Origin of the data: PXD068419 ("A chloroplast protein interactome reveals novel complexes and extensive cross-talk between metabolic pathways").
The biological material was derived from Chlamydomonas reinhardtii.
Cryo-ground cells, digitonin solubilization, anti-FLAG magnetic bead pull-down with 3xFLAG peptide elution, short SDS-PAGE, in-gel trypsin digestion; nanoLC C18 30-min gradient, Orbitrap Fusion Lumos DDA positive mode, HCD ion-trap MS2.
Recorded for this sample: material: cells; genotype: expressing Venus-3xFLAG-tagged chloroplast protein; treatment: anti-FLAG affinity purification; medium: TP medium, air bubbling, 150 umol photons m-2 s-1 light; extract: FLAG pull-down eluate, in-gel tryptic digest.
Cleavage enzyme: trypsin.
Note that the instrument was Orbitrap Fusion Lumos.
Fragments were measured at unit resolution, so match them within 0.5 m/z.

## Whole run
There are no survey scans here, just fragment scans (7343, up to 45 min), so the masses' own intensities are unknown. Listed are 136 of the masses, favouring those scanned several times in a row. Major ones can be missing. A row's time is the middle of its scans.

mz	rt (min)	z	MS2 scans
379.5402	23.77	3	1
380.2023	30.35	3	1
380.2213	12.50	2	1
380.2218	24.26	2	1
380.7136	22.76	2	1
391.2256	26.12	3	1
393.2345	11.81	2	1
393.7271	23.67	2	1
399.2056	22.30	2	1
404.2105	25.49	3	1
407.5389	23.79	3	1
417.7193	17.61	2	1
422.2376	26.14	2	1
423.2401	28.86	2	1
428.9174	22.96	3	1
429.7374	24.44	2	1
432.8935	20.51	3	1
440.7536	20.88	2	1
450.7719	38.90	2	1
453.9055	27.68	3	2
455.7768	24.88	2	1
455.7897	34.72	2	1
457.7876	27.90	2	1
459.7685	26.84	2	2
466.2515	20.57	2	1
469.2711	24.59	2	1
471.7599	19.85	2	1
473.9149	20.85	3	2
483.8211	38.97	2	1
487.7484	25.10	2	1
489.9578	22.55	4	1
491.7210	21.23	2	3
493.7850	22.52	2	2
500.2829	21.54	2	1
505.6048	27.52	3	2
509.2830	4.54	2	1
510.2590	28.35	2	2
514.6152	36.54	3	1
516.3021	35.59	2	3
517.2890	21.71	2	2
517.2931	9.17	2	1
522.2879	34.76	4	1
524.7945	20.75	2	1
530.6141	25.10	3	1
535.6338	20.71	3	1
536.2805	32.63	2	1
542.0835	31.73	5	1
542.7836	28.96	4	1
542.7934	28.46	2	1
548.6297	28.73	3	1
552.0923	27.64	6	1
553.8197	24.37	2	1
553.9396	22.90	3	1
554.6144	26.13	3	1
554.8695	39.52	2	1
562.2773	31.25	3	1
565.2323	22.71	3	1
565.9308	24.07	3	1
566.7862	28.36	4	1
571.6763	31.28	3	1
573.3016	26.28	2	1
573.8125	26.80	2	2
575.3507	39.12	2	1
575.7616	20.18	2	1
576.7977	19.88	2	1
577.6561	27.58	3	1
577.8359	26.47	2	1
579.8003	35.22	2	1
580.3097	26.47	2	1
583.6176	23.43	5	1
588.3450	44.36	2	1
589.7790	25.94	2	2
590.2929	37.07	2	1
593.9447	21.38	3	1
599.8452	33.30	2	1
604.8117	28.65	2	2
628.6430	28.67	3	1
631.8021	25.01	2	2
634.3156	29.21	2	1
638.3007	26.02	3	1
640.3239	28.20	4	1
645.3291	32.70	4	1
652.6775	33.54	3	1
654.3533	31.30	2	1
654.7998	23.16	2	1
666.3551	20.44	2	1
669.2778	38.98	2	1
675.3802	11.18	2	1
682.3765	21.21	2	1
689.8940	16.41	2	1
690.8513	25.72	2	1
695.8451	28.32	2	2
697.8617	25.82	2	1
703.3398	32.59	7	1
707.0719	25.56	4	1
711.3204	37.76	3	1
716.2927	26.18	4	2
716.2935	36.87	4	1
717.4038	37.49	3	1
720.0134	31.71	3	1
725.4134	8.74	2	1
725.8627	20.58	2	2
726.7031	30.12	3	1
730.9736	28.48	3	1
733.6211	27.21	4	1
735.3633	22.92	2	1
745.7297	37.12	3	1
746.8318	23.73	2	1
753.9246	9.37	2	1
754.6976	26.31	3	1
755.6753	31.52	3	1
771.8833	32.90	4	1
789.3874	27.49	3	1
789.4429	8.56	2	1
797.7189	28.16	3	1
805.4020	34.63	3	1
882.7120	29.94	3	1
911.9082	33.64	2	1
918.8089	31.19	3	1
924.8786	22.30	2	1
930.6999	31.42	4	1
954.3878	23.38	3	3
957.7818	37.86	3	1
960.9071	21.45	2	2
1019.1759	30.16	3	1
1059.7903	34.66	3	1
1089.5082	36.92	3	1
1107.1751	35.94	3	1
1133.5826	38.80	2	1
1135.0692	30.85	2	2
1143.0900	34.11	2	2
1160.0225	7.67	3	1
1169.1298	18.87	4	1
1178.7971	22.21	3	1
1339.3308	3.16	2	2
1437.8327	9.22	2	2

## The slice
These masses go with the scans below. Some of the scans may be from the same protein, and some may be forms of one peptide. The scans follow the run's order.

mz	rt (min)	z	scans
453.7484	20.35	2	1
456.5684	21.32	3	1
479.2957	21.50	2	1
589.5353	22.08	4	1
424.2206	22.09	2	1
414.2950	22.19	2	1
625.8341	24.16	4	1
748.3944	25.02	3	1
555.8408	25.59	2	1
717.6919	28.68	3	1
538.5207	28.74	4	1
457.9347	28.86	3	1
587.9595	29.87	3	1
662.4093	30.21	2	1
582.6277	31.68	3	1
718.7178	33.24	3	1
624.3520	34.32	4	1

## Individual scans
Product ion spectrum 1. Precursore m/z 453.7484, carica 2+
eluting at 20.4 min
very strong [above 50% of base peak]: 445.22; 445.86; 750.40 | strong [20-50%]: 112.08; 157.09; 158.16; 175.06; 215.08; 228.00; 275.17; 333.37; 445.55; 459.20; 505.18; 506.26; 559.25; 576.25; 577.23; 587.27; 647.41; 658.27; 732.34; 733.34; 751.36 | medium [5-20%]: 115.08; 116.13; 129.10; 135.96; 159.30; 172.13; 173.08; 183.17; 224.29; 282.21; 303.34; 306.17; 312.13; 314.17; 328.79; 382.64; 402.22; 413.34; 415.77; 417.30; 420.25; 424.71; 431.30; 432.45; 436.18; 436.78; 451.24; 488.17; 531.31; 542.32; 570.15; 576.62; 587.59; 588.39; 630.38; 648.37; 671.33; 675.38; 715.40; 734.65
Assignments:
175.06: y1 +R
402.22: y4 +AVG
459.20: y5 +G
587.27: y6 +Q
750.40: y7 +Y
505.18: b4
576.25: b5 +A
675.38: b6 +V
732.34: b7 +G
157.09: y1-H2O
215.08: y2-NH3
314.17: y3-NH3
488.17: b4-NH3
559.25: b5-NH3
658.27: b6-NH3
129.10: a1
420.25: a3
135.96: imm. Y
751.36: y7 M+1
Peptide: RYQGAVGR - very strong
Protein: Uncharacterized protein (CHLRE_13g568900v5, A8HS59)

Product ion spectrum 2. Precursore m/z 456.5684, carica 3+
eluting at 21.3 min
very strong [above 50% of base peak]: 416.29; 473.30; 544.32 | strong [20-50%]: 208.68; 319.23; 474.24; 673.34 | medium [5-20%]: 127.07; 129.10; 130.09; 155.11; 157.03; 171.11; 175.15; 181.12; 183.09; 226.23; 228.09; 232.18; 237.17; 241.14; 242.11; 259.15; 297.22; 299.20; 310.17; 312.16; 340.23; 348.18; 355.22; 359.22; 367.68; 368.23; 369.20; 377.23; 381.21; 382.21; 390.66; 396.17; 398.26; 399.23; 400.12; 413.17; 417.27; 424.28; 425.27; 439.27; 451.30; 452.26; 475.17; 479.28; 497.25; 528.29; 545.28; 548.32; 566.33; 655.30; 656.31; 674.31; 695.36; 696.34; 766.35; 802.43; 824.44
Assignments:
175.15: y1 +R
232.18: y2 +G
319.23: y3 +S
416.29: y4 +P
208.68: y4++
473.30: y5 +G
544.32: y6 +A
673.34: y7 +E
802.43: y8 +E
452.26: y9++ +T
226.23: b2 +PK
297.22: b3 +A
368.23: b4 +A
566.33: b6 +PT
695.36: b7 +E
348.18: b7++
824.44: b8 +E
398.26: y4-H2O
399.23: y4-NH3
655.30: y7-H2O
548.32: b6-H2O
400.12: y4-NH3 M+1
417.27: y4 M+1
474.24: y5 M+1
545.28: y6 M+1
674.31: y7 M+1
696.34: b7 M+1
Peptide: PKAAPTEEAGPSGR - very strong
Protein: Uncharacterized protein (CHLRE_08g368500v5, A8J450)

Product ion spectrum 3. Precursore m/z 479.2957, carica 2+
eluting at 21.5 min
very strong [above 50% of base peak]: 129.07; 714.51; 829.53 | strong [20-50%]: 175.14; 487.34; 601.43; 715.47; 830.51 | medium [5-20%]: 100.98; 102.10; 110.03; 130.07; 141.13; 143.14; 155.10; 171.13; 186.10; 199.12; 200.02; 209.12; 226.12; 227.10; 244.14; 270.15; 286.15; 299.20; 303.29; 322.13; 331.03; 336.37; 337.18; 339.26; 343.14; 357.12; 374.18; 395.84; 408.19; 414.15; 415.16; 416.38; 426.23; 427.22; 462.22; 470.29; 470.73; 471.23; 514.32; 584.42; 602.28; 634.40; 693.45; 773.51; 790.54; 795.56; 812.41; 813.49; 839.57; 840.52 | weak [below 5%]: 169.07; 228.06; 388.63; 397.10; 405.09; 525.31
Assignments:
175.14: y1 +R
303.29: y2 +K
416.38: y3 +L
487.34: y4 +A
601.43: y5 +N
714.51: y6 +L
829.53: y7 +D
244.14: b2 +KD
357.12: b3 +L
286.15: y2-NH3
584.42: y5-NH3
226.12: b2-H2O
339.26: b3-H2O
525.31: b5-NH3
514.32: a5
602.28: y5 M+1
715.47: y6 M+1
830.51: y7 M+1
Peptide: KDLNALKR - very strong
Protein: Small ribosomal subunit protein uS3c (rps3, Q08365)

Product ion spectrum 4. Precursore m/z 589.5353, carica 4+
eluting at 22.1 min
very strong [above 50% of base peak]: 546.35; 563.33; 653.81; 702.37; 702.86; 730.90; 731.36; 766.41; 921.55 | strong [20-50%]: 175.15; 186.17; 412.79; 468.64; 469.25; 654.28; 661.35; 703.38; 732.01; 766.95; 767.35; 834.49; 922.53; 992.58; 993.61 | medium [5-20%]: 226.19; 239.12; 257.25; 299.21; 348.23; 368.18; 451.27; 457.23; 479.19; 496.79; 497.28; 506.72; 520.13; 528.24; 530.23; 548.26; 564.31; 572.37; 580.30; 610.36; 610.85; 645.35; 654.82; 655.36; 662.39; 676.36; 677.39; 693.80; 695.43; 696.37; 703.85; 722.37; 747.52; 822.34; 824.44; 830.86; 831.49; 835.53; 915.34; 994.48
Against scan 2, this peptide measures about 987.43 Da heavier. The peaks in common include that scan's b2, b4, b7, b7++, b8 and y1. Moved by the same mass, divided by the ion's charge: that scan's y4++ to 702.37 (y13++ here).
Assignments:
175.15: y1 +R
546.35: y5
661.35: y6 +D
610.36: y11++
653.81: y12++ +S
702.37: y13++ +P
730.90: y14++ +G
766.41: y15++ +A
830.86: y16++ +E
226.19: b2 +PK
368.18: b4 +AA
695.43: b7 +PTE
348.23: b7++
824.44: b8 +E
412.79: b8++
528.24: y5-H2O
677.39: b7-H2O
662.39: y6 M+1
696.37: b7 M+1
Peptide: PKAAPTEEAGPSGRTEDDTAQAR - very strong
Protein: Uncharacterized protein (CHLRE_08g368500v5, A8J450)

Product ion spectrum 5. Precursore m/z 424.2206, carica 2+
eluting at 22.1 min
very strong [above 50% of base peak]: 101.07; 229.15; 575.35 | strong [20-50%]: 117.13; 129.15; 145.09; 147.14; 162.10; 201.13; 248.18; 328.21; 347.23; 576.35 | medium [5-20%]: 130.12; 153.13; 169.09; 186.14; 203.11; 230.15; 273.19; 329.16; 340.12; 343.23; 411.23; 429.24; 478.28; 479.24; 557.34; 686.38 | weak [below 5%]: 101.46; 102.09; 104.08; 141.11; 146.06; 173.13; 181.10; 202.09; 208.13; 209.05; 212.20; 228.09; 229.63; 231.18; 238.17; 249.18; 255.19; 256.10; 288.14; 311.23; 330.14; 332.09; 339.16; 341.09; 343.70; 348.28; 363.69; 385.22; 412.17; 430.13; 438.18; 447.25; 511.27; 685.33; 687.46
Assignments:
147.14: y1 +K
248.18: y2 +T
347.23: y3 +V
478.28: y4 +M
575.35: y5 +P
145.09: b2 +SG
273.19: b3 +Q
129.15: y1-H2O
557.34: y5-H2O
685.33: y6-H2O
686.38: y6-NH3
343.23: y6-H2O++
255.19: b3-H2O
256.10: b3-NH3
117.13: a2
104.08: imm. M
479.24: y4 M+1
576.35: y5 M+1
687.46: y6-NH3 M+1
Peptide: SGQPMVTK - very strong
Protein: Small ribosomal subunit protein uS7c (rps7, P48267)

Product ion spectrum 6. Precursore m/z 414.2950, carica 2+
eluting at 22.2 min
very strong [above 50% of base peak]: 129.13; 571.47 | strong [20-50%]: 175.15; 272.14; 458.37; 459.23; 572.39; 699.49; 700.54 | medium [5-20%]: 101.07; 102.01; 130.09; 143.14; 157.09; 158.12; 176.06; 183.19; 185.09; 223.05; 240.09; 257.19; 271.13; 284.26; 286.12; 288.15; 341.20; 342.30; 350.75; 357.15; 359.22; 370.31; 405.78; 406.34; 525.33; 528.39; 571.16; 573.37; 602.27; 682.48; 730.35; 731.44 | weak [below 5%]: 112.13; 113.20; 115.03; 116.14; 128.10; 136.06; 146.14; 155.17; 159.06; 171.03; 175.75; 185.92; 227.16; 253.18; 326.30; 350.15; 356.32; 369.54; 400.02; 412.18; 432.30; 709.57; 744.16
Assignments:
175.15: y1 +R
288.15: y2 +L
359.22: y3 +A
458.37: y4 +V
571.47: y5 +L
699.49: y6 +K
350.75: y6++
257.19: b2 +KK
370.31: b3 +L
157.09: y1-H2O
158.12: y1-NH3
341.20: y3-H2O
682.48: y6-NH3
240.09: b2-NH3
101.07: a1
342.30: a3
271.13: y2-NH3 or b5++
572.39: y5 M+1
Peptide: KKLVALR - very strong
Protein: 60S ribosomal protein L13a (CHLRE_12g532550v5, A0A2K3D4X3)

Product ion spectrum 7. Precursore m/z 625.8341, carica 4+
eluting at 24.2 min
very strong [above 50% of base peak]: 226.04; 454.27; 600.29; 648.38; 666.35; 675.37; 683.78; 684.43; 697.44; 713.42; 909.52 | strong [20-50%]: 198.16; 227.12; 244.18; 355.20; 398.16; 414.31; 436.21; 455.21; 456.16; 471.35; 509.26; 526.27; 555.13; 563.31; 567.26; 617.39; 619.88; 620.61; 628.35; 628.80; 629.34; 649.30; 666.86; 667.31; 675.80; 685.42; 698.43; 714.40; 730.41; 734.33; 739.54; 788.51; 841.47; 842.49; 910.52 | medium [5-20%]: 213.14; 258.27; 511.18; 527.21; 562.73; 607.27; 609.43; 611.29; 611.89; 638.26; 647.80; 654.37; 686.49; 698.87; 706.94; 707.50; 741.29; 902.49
Assignments:
244.18: y2 +PK
471.35: y4 +KV
697.44: y6 +PE
909.52: y8 +PD
258.27: b2 +TR
414.31: b4 +GV
713.42: b7 +GEL
841.47: b8 +K
562.73: b11++ +PGE
619.88: b12++ +N
683.78: b13++ +Q
902.49: b17++
600.29: b6 or y5
698.43: y6 M+1
714.40: b7 M+1
910.52: y8 M+1
Peptide: TRGVGELKPGENQPQPDPEKVPK - very strong
Protein: Uncharacterized protein (CHLRE_06g259850v5, A8HXM1)

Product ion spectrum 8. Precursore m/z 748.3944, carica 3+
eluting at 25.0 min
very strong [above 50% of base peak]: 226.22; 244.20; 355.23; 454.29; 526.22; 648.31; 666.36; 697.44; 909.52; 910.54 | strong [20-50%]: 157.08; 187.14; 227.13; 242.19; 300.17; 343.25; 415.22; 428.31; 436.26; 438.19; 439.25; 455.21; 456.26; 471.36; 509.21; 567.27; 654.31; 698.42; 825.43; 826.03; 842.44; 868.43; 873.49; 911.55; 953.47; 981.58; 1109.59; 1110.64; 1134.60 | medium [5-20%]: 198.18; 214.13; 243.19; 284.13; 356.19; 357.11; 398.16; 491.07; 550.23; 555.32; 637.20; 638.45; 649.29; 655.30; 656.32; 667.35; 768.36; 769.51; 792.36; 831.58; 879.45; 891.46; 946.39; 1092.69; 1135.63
Against scan 7, the neutral mass is about 257.15 Da lighter. Shared peaks include that scan's y2, y4, y6 and y8. Shifted by that mass, divided by the ion's charge: scan 7's b4 to 157.08 (b2 here), b13++ to 555.32 (b11++ here).
Assignments:
244.20: y2 +PK
343.25: y3 +V
471.36: y4 +K
697.44: y6 +PE
909.52: y8 +PD
1134.60: y10 +PQ
157.08: b2 +GV
214.13: b3 +G
981.58: b10
1109.59: b11 +Q
555.32: b11++
226.22: y2-H2O
438.19: b5-H2O
428.31: a5
698.42: y6 M+1
1110.64: b11 M+1
1135.63: y10 M+1
Peptide: GVGELKPGENQPQPDPEKVPK - very strong
Protein: Uncharacterized protein (CHLRE_06g259850v5, A8HXM1)

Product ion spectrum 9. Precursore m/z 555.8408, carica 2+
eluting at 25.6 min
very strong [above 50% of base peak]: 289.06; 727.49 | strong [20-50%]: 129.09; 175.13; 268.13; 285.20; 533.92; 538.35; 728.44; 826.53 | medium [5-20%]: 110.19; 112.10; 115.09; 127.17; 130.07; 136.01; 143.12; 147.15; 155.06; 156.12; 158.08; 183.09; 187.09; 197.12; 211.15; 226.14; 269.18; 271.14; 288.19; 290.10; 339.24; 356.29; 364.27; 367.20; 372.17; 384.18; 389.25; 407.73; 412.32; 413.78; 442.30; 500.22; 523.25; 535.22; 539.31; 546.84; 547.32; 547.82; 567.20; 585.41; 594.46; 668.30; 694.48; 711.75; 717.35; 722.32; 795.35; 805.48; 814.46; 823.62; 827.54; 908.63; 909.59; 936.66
Assignments:
175.13: y1 +R
288.19: y2 +L
389.25: y3 +T
727.49: y6 +PLQ
364.27: y6++
826.53: y7 +V
413.78: y7++
129.09: b2 +AG
285.20: b3 +R
384.18: b4 +V
594.46: b6 +PL
722.32: b7 +Q
823.62: b8 +T
412.32: b8++
936.66: b9 +L
158.08: y1-NH3
372.17: y3-NH3
268.13: b3-NH3
367.20: b4-NH3
805.48: b8-H2O
356.29: a4
694.48: a7
908.63: a9
546.84: precursor-H2O++
728.44: y6 M+1
827.54: y7 M+1
Peptide: AGRVPLQTLR - very strong
Protein: Small ribosomal subunit protein uS3c (rps3, Q08365)

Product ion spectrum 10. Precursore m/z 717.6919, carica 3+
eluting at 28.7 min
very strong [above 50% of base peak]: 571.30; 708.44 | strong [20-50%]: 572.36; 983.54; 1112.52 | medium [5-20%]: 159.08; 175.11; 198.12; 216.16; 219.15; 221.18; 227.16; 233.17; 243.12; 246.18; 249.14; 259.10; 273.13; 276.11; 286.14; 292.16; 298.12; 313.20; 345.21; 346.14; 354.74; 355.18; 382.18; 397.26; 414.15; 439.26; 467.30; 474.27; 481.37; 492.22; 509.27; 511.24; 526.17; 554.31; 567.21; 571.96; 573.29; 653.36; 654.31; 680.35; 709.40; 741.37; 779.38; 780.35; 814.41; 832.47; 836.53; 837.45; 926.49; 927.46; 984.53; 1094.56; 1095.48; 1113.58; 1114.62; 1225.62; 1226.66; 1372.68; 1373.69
Assignments:
175.11: y1 +R
246.18: y2 +A
345.21: y3 +V
474.27: y4 +E
571.30: y5 +P
286.14: y5++
836.53: y7 +QH
983.54: y8 +F
492.22: y8++
1112.52: y9 +E
1225.62: y10 +I
1372.68: y11 +F
832.47: y14++ +GYA
159.08: b2 +TG
273.13: b3 +N
779.38: b8
926.49: b9 +F
554.31: y5-NH3
1094.56: y9-H2O
511.24: b10-H2O++
680.35: a7
354.74: b7++ or y6++
708.44: y6 or b7
780.35: b8 M+1
837.45: y7 M+1
927.46: b9 M+1
984.53: y8 M+1
1113.58: y9 M+1
1226.66: y10 M+1
1373.69: y11 M+1
Peptide: TGNSKGYAFIEFQHPEVAR - very strong
Protein: Uncharacterized protein (CHLRE_08g368500v5, A8J450)

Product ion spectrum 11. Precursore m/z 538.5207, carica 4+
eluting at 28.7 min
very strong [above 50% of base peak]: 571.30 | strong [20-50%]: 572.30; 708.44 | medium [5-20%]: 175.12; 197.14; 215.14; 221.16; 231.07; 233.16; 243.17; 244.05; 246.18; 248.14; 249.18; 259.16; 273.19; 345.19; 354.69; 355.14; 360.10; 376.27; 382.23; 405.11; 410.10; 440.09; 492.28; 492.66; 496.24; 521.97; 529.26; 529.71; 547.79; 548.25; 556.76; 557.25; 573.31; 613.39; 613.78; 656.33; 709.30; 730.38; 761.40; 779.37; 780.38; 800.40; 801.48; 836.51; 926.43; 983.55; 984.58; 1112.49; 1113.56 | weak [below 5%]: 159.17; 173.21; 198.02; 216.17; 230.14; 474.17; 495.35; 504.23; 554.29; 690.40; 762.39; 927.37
Same neutral mass as scan 10, in a different charge state and at about the same time. Shared peaks include scan 10's y1, y2, y3, y5, y7, y8, y8++ and y9.
Assignments:
175.12: y1 +R
246.18: y2 +A
345.19: y3 +V
173.21: y3++
571.30: y5 +PE
708.44: y6 +H
836.51: y7 +Q
983.55: y8 +F
492.28: y8++
1112.49: y9 +E
556.76: y9++
613.39: y10++ +I
159.17: b2 +TG
273.19: b3 +N
360.10: b4 +S
779.37: b8
926.43: b9 +F
547.79: y9-H2O++
761.40: b8-H2O
354.69: b7++ or y6++
572.30: y5 M+1
709.30: y6 M+1
780.38: b8 M+1
927.37: b9 M+1
984.58: y8 M+1
1113.56: y9 M+1
Peptide: TGNSKGYAFIEFQHPEVAR - very strong
Protein: Uncharacterized protein (CHLRE_08g368500v5, A8J450)

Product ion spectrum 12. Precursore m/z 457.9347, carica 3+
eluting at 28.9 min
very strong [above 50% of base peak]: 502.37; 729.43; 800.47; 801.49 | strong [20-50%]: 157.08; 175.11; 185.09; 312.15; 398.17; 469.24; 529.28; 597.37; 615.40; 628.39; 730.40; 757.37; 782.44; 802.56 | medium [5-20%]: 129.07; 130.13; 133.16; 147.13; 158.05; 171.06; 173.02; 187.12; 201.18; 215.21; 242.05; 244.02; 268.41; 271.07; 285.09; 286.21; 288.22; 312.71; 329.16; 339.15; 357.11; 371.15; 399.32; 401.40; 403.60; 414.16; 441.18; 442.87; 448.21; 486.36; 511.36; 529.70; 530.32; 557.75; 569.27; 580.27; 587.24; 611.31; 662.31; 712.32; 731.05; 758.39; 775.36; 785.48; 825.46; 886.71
Assignments:
175.11: y1 +R
288.22: y2 +L
401.40: y3 +L
201.18: y3++
502.37: y4 +T
615.40: y5 +L
775.36: y6 +C[Carbamidomethyl]
285.09: b2 +RQ
398.17: b3 +I
469.24: b4 +A
597.37: b5 +Q
757.37: b6 +C[Carbamidomethyl]
486.36: b8++ +LT
157.08: y1-H2O
129.07: a1
758.39: b6 M+1
Peptide: RQIAQC[Carbamidomethyl]LTLLR - very strong
Protein: Uncharacterized protein (CHLRE_06g259850v5, A8HXM1)

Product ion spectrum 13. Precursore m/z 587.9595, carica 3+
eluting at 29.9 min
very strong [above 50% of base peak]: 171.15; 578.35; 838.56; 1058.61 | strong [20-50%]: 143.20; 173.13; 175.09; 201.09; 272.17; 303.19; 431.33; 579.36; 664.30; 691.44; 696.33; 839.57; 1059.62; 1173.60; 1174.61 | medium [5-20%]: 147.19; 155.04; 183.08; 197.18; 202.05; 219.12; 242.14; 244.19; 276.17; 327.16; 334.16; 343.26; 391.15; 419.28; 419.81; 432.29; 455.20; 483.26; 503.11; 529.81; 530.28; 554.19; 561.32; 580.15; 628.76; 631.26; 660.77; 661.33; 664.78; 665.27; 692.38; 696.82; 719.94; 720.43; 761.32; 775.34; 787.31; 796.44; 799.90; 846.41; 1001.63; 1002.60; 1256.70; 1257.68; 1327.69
Assignments:
175.09: y1 +R
303.19: y2 +Q
431.33: y3 +K
578.35: y4 +F
691.44: y5 +I
838.56: y6 +F
419.81: y6++
1001.63: y7 +Y
1058.61: y8 +G
529.81: y8++
1173.60: y9 +D
660.77: y10++ +M[Oxidation]
696.33: y11++ +A
796.44: y13++ +AE
171.15: b2 +VA
242.14: b3 +A
761.32: b8
787.31: y13-H2O++
343.26: a4
561.32: y4-NH3 or a6
432.29: y3 M+1
579.36: y4 M+1
692.38: y5 M+1
839.57: y6 M+1
1002.60: y7 M+1
1059.62: y8 M+1
1174.61: y9 M+1
Peptide: VAAEAM[Oxidation]DGYFIFKQR - very strong
Protein: Uncharacterized protein (CHLRE_08g368500v5, A8J450)

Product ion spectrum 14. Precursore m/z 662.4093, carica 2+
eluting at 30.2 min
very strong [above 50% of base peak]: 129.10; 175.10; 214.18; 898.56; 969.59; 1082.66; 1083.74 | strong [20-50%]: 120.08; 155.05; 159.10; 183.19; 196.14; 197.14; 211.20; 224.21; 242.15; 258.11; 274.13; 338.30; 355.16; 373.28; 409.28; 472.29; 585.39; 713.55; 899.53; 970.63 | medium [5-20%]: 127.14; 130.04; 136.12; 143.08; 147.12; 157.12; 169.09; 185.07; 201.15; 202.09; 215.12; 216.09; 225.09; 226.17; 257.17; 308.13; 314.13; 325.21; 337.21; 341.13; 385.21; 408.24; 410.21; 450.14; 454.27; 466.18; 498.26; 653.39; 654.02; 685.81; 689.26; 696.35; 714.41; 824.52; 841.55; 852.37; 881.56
Assignments:
175.10: y1 +R
274.13: y2 +V
373.28: y3 +V
472.29: y4 +V
585.39: y5 +I
713.55: y6 +Q
841.55: y7 +Q
898.56: y8 +G
969.59: y9 +A
1082.66: y10 +L
242.15: b2 +QI
355.16: b3 +L
852.37: b8
157.12: y1-H2O
257.17: y2-NH3
454.27: y4-H2O
881.56: y8-NH3
224.21: b2-H2O
337.21: b3-H2O
338.30: b3-NH3
408.24: b4-H2O
409.28: b4-NH3
466.18: b5-NH3
214.18: a2
824.52: y7-NH3 or a8
653.39: precursor-H2O++
714.41: y6 M+1
899.53: y8 M+1
970.63: y9 M+1
1083.74: y10 M+1
Peptide: QILAGQQIVVVR - very strong
Protein: 60S ribosomal protein L13a (CHLRE_12g532550v5, A0A2K3D4X3)

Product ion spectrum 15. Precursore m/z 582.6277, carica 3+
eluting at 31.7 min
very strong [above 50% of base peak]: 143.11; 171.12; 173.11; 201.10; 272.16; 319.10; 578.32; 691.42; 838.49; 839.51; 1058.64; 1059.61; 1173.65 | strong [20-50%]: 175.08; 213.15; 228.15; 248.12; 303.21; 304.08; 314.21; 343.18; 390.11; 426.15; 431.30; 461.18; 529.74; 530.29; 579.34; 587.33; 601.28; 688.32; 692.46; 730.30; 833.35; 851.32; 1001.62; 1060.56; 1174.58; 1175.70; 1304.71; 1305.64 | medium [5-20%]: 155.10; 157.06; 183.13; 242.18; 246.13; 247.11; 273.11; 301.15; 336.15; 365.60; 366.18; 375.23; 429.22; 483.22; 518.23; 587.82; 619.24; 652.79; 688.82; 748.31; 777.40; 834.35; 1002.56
Compared with scan 13, the neutral mass is about 16.00 Da lighter. The peaks in common include that scan's y3, y4, y5, y6, y7, y8, y8++ and y9. Shifted by that mass, divided by the ion's charge: that scan's y10++ to 652.79, y11++ to 688.82.
Assignments:
175.08: y1 +R
303.21: y2 +Q
431.30: y3 +K
578.32: y4 +F
691.42: y5 +I
838.49: y6 +F
1001.62: y7 +Y
1058.64: y8 +G
530.29: y8++
1173.65: y9 +D
587.33: y9++
1304.71: y10 +M
652.79: y10++
688.82: y11++ +A
171.12: b2 +VA
242.18: b3 +A
157.06: y1-H2O
777.40: b14-H2O++
143.11: a2
343.18: a4
579.34: y4 M+1
692.46: y5 M+1
839.51: y6 M+1
1002.56: y7 M+1
1059.61: y8 M+1
1174.58: y9 M+1
1305.64: y10 M+1
Peptide: VAAEAMDGYFIFKQR - very strong
Protein: Uncharacterized protein (CHLRE_08g368500v5, A8J450)

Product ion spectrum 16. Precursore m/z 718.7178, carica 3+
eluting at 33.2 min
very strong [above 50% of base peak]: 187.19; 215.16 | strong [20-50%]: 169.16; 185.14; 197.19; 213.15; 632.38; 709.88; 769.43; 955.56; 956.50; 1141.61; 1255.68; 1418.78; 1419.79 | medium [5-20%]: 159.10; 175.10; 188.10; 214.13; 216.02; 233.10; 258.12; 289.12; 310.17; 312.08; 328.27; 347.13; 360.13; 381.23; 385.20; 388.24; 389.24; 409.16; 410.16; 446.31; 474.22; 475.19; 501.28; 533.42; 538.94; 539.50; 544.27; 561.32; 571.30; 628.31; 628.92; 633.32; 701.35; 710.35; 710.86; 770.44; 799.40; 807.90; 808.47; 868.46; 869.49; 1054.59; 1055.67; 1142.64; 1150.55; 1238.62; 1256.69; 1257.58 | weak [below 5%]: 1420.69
Assignments:
175.10: y1 +R
289.12: y2 +N
388.24: y3 +V
501.28: y4 +L
632.38: y5 +M
769.43: y6 +H
385.20: y6++
868.46: y7 +V
955.56: y8 +S
1054.59: y9 +V
1141.61: y10 +S
571.30: y10++
381.23: y10+++
1255.68: y11 +N
628.31: y11++
1418.78: y12 +Y
709.88: y12++
807.90: y14++ +PV
215.16: b2 +TL
328.27: b3 +L
213.15: b4++ +P
1238.62: y11-NH3
197.19: b2-H2O
187.19: a2
799.40: y14-NH3++ or y14-H2O++
633.32: y5 M+1
770.44: y6 M+1
869.49: y7 M+1
956.50: y8 M+1
1055.67: y9 M+1
1142.64: y10 M+1
1256.69: y11 M+1
1419.79: y12 M+1
Peptide: TLLPDPVYNSVSVHMLVNR - very strong
Protein: Small ribosomal subunit protein uS7c (rps7, P48267)

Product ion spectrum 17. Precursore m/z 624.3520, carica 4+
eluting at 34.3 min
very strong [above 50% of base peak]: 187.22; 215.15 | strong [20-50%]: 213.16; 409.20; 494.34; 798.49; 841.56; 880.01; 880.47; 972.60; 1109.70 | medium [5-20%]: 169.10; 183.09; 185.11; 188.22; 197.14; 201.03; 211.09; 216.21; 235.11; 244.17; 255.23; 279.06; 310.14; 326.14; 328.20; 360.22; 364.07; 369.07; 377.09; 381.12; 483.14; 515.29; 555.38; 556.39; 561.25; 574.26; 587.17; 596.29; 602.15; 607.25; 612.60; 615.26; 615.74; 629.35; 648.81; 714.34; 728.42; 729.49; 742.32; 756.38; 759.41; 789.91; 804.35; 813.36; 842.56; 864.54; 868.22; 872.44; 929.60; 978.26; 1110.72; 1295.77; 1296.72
Relative to scan 16, the neutral mass is about 340.25 Da heavier. The peaks in common include that scan's b2 and b3. Moved by the same mass: that scan's y1 to 515.29 (y4 here), y2 to 629.35 (y5 here), y3 to 728.42 (y6 here), y4 to 841.56 (y7 here), y5 to 972.60 (y8 here).
Assignments:
515.29: y4
629.35: y5 +N
728.42: y6 +V
841.56: y7 +L
972.60: y8 +M
1109.70: y9 +H
555.38: y9++
1295.77: y11 +SV
880.47: y15++
929.60: y16++ +V
978.26: y17++ +P
215.15: b2 +TL
328.20: b3 +L
197.14: b2-H2O
187.22: a2
798.49: y14++ or y21+++
842.56: y7 M+1
1110.72: y9 M+1
1296.72: y11 M+1
Peptide: TLLPDPVYNSVSVHMLVNRVLK - very strong
Protein: Small ribosomal subunit protein uS7c (rps7, P48267)

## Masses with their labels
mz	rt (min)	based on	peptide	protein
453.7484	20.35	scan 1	RYQGAVGR	Uncharacterized protein (A8HS59)
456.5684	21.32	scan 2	PKAAPTEEAGPSGR	Uncharacterized protein (A8J450)
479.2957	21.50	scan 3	KDLNALKR	rps3
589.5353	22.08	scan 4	PKAAPTEEAGPSGRTEDDTAQAR	Uncharacterized protein (A8J450)
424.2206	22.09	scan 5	SGQPMVTK	rps7
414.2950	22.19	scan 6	KKLVALR	60S ribosomal protein L13a (A0A2K3D4X3)
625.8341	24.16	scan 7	TRGVGELKPGENQPQPDPEKVPK	Uncharacterized protein (A8HXM1)
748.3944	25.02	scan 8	GVGELKPGENQPQPDPEKVPK	Uncharacterized protein (A8HXM1)
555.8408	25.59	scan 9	AGRVPLQTLR	rps3
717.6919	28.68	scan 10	TGNSKGYAFIEFQHPEVAR	Uncharacterized protein (A8J450)
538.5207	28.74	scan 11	TGNSKGYAFIEFQHPEVAR	Uncharacterized protein (A8J450)
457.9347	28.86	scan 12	RQIAQC[Carbamidomethyl]LTLLR	Uncharacterized protein (A8HXM1)
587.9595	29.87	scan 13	VAAEAM[Oxidation]DGYFIFKQR	Uncharacterized protein (A8J450)
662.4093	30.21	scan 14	QILAGQQIVVVR	60S ribosomal protein L13a (A0A2K3D4X3)
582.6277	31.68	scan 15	VAAEAMDGYFIFKQR	Uncharacterized protein (A8J450)
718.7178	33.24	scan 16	TLLPDPVYNSVSVHMLVNR	rps7
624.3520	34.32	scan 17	TLLPDPVYNSVSVHMLVNRVLK	rps7

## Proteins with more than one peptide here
- Scans 2, 4, 10, 11, 13 and 15: 4 peptides of Uncharacterized protein (CHLRE_08g368500v5, A8J450). These scans cover residues 2-24 and 61-94 of its 181 residues.
- Scans 3 and 9: 2 peptides of Small ribosomal subunit protein uS3c (rps3, Q08365). These scans cover residues 510-517 and 673-682 of its 712 residues.
- Scans 5, 16 and 17: 3 peptides of Small ribosomal subunit protein uS7c (rps7, P48267). These scans cover residues 11-32 and 113-120 of its 168 residues.
- Scans 6 and 14: 2 peptides of 60S ribosomal protein L13a (CHLRE_12g532550v5, A0A2K3D4X3). These scans cover residues 12-23 and 158-164 of its 173 residues.
- Scans 7, 8 and 12: 3 peptides of Uncharacterized protein (CHLRE_06g259850v5, A8HXM1). These scans cover residues 66-88 and 97-107 of its 134 residues.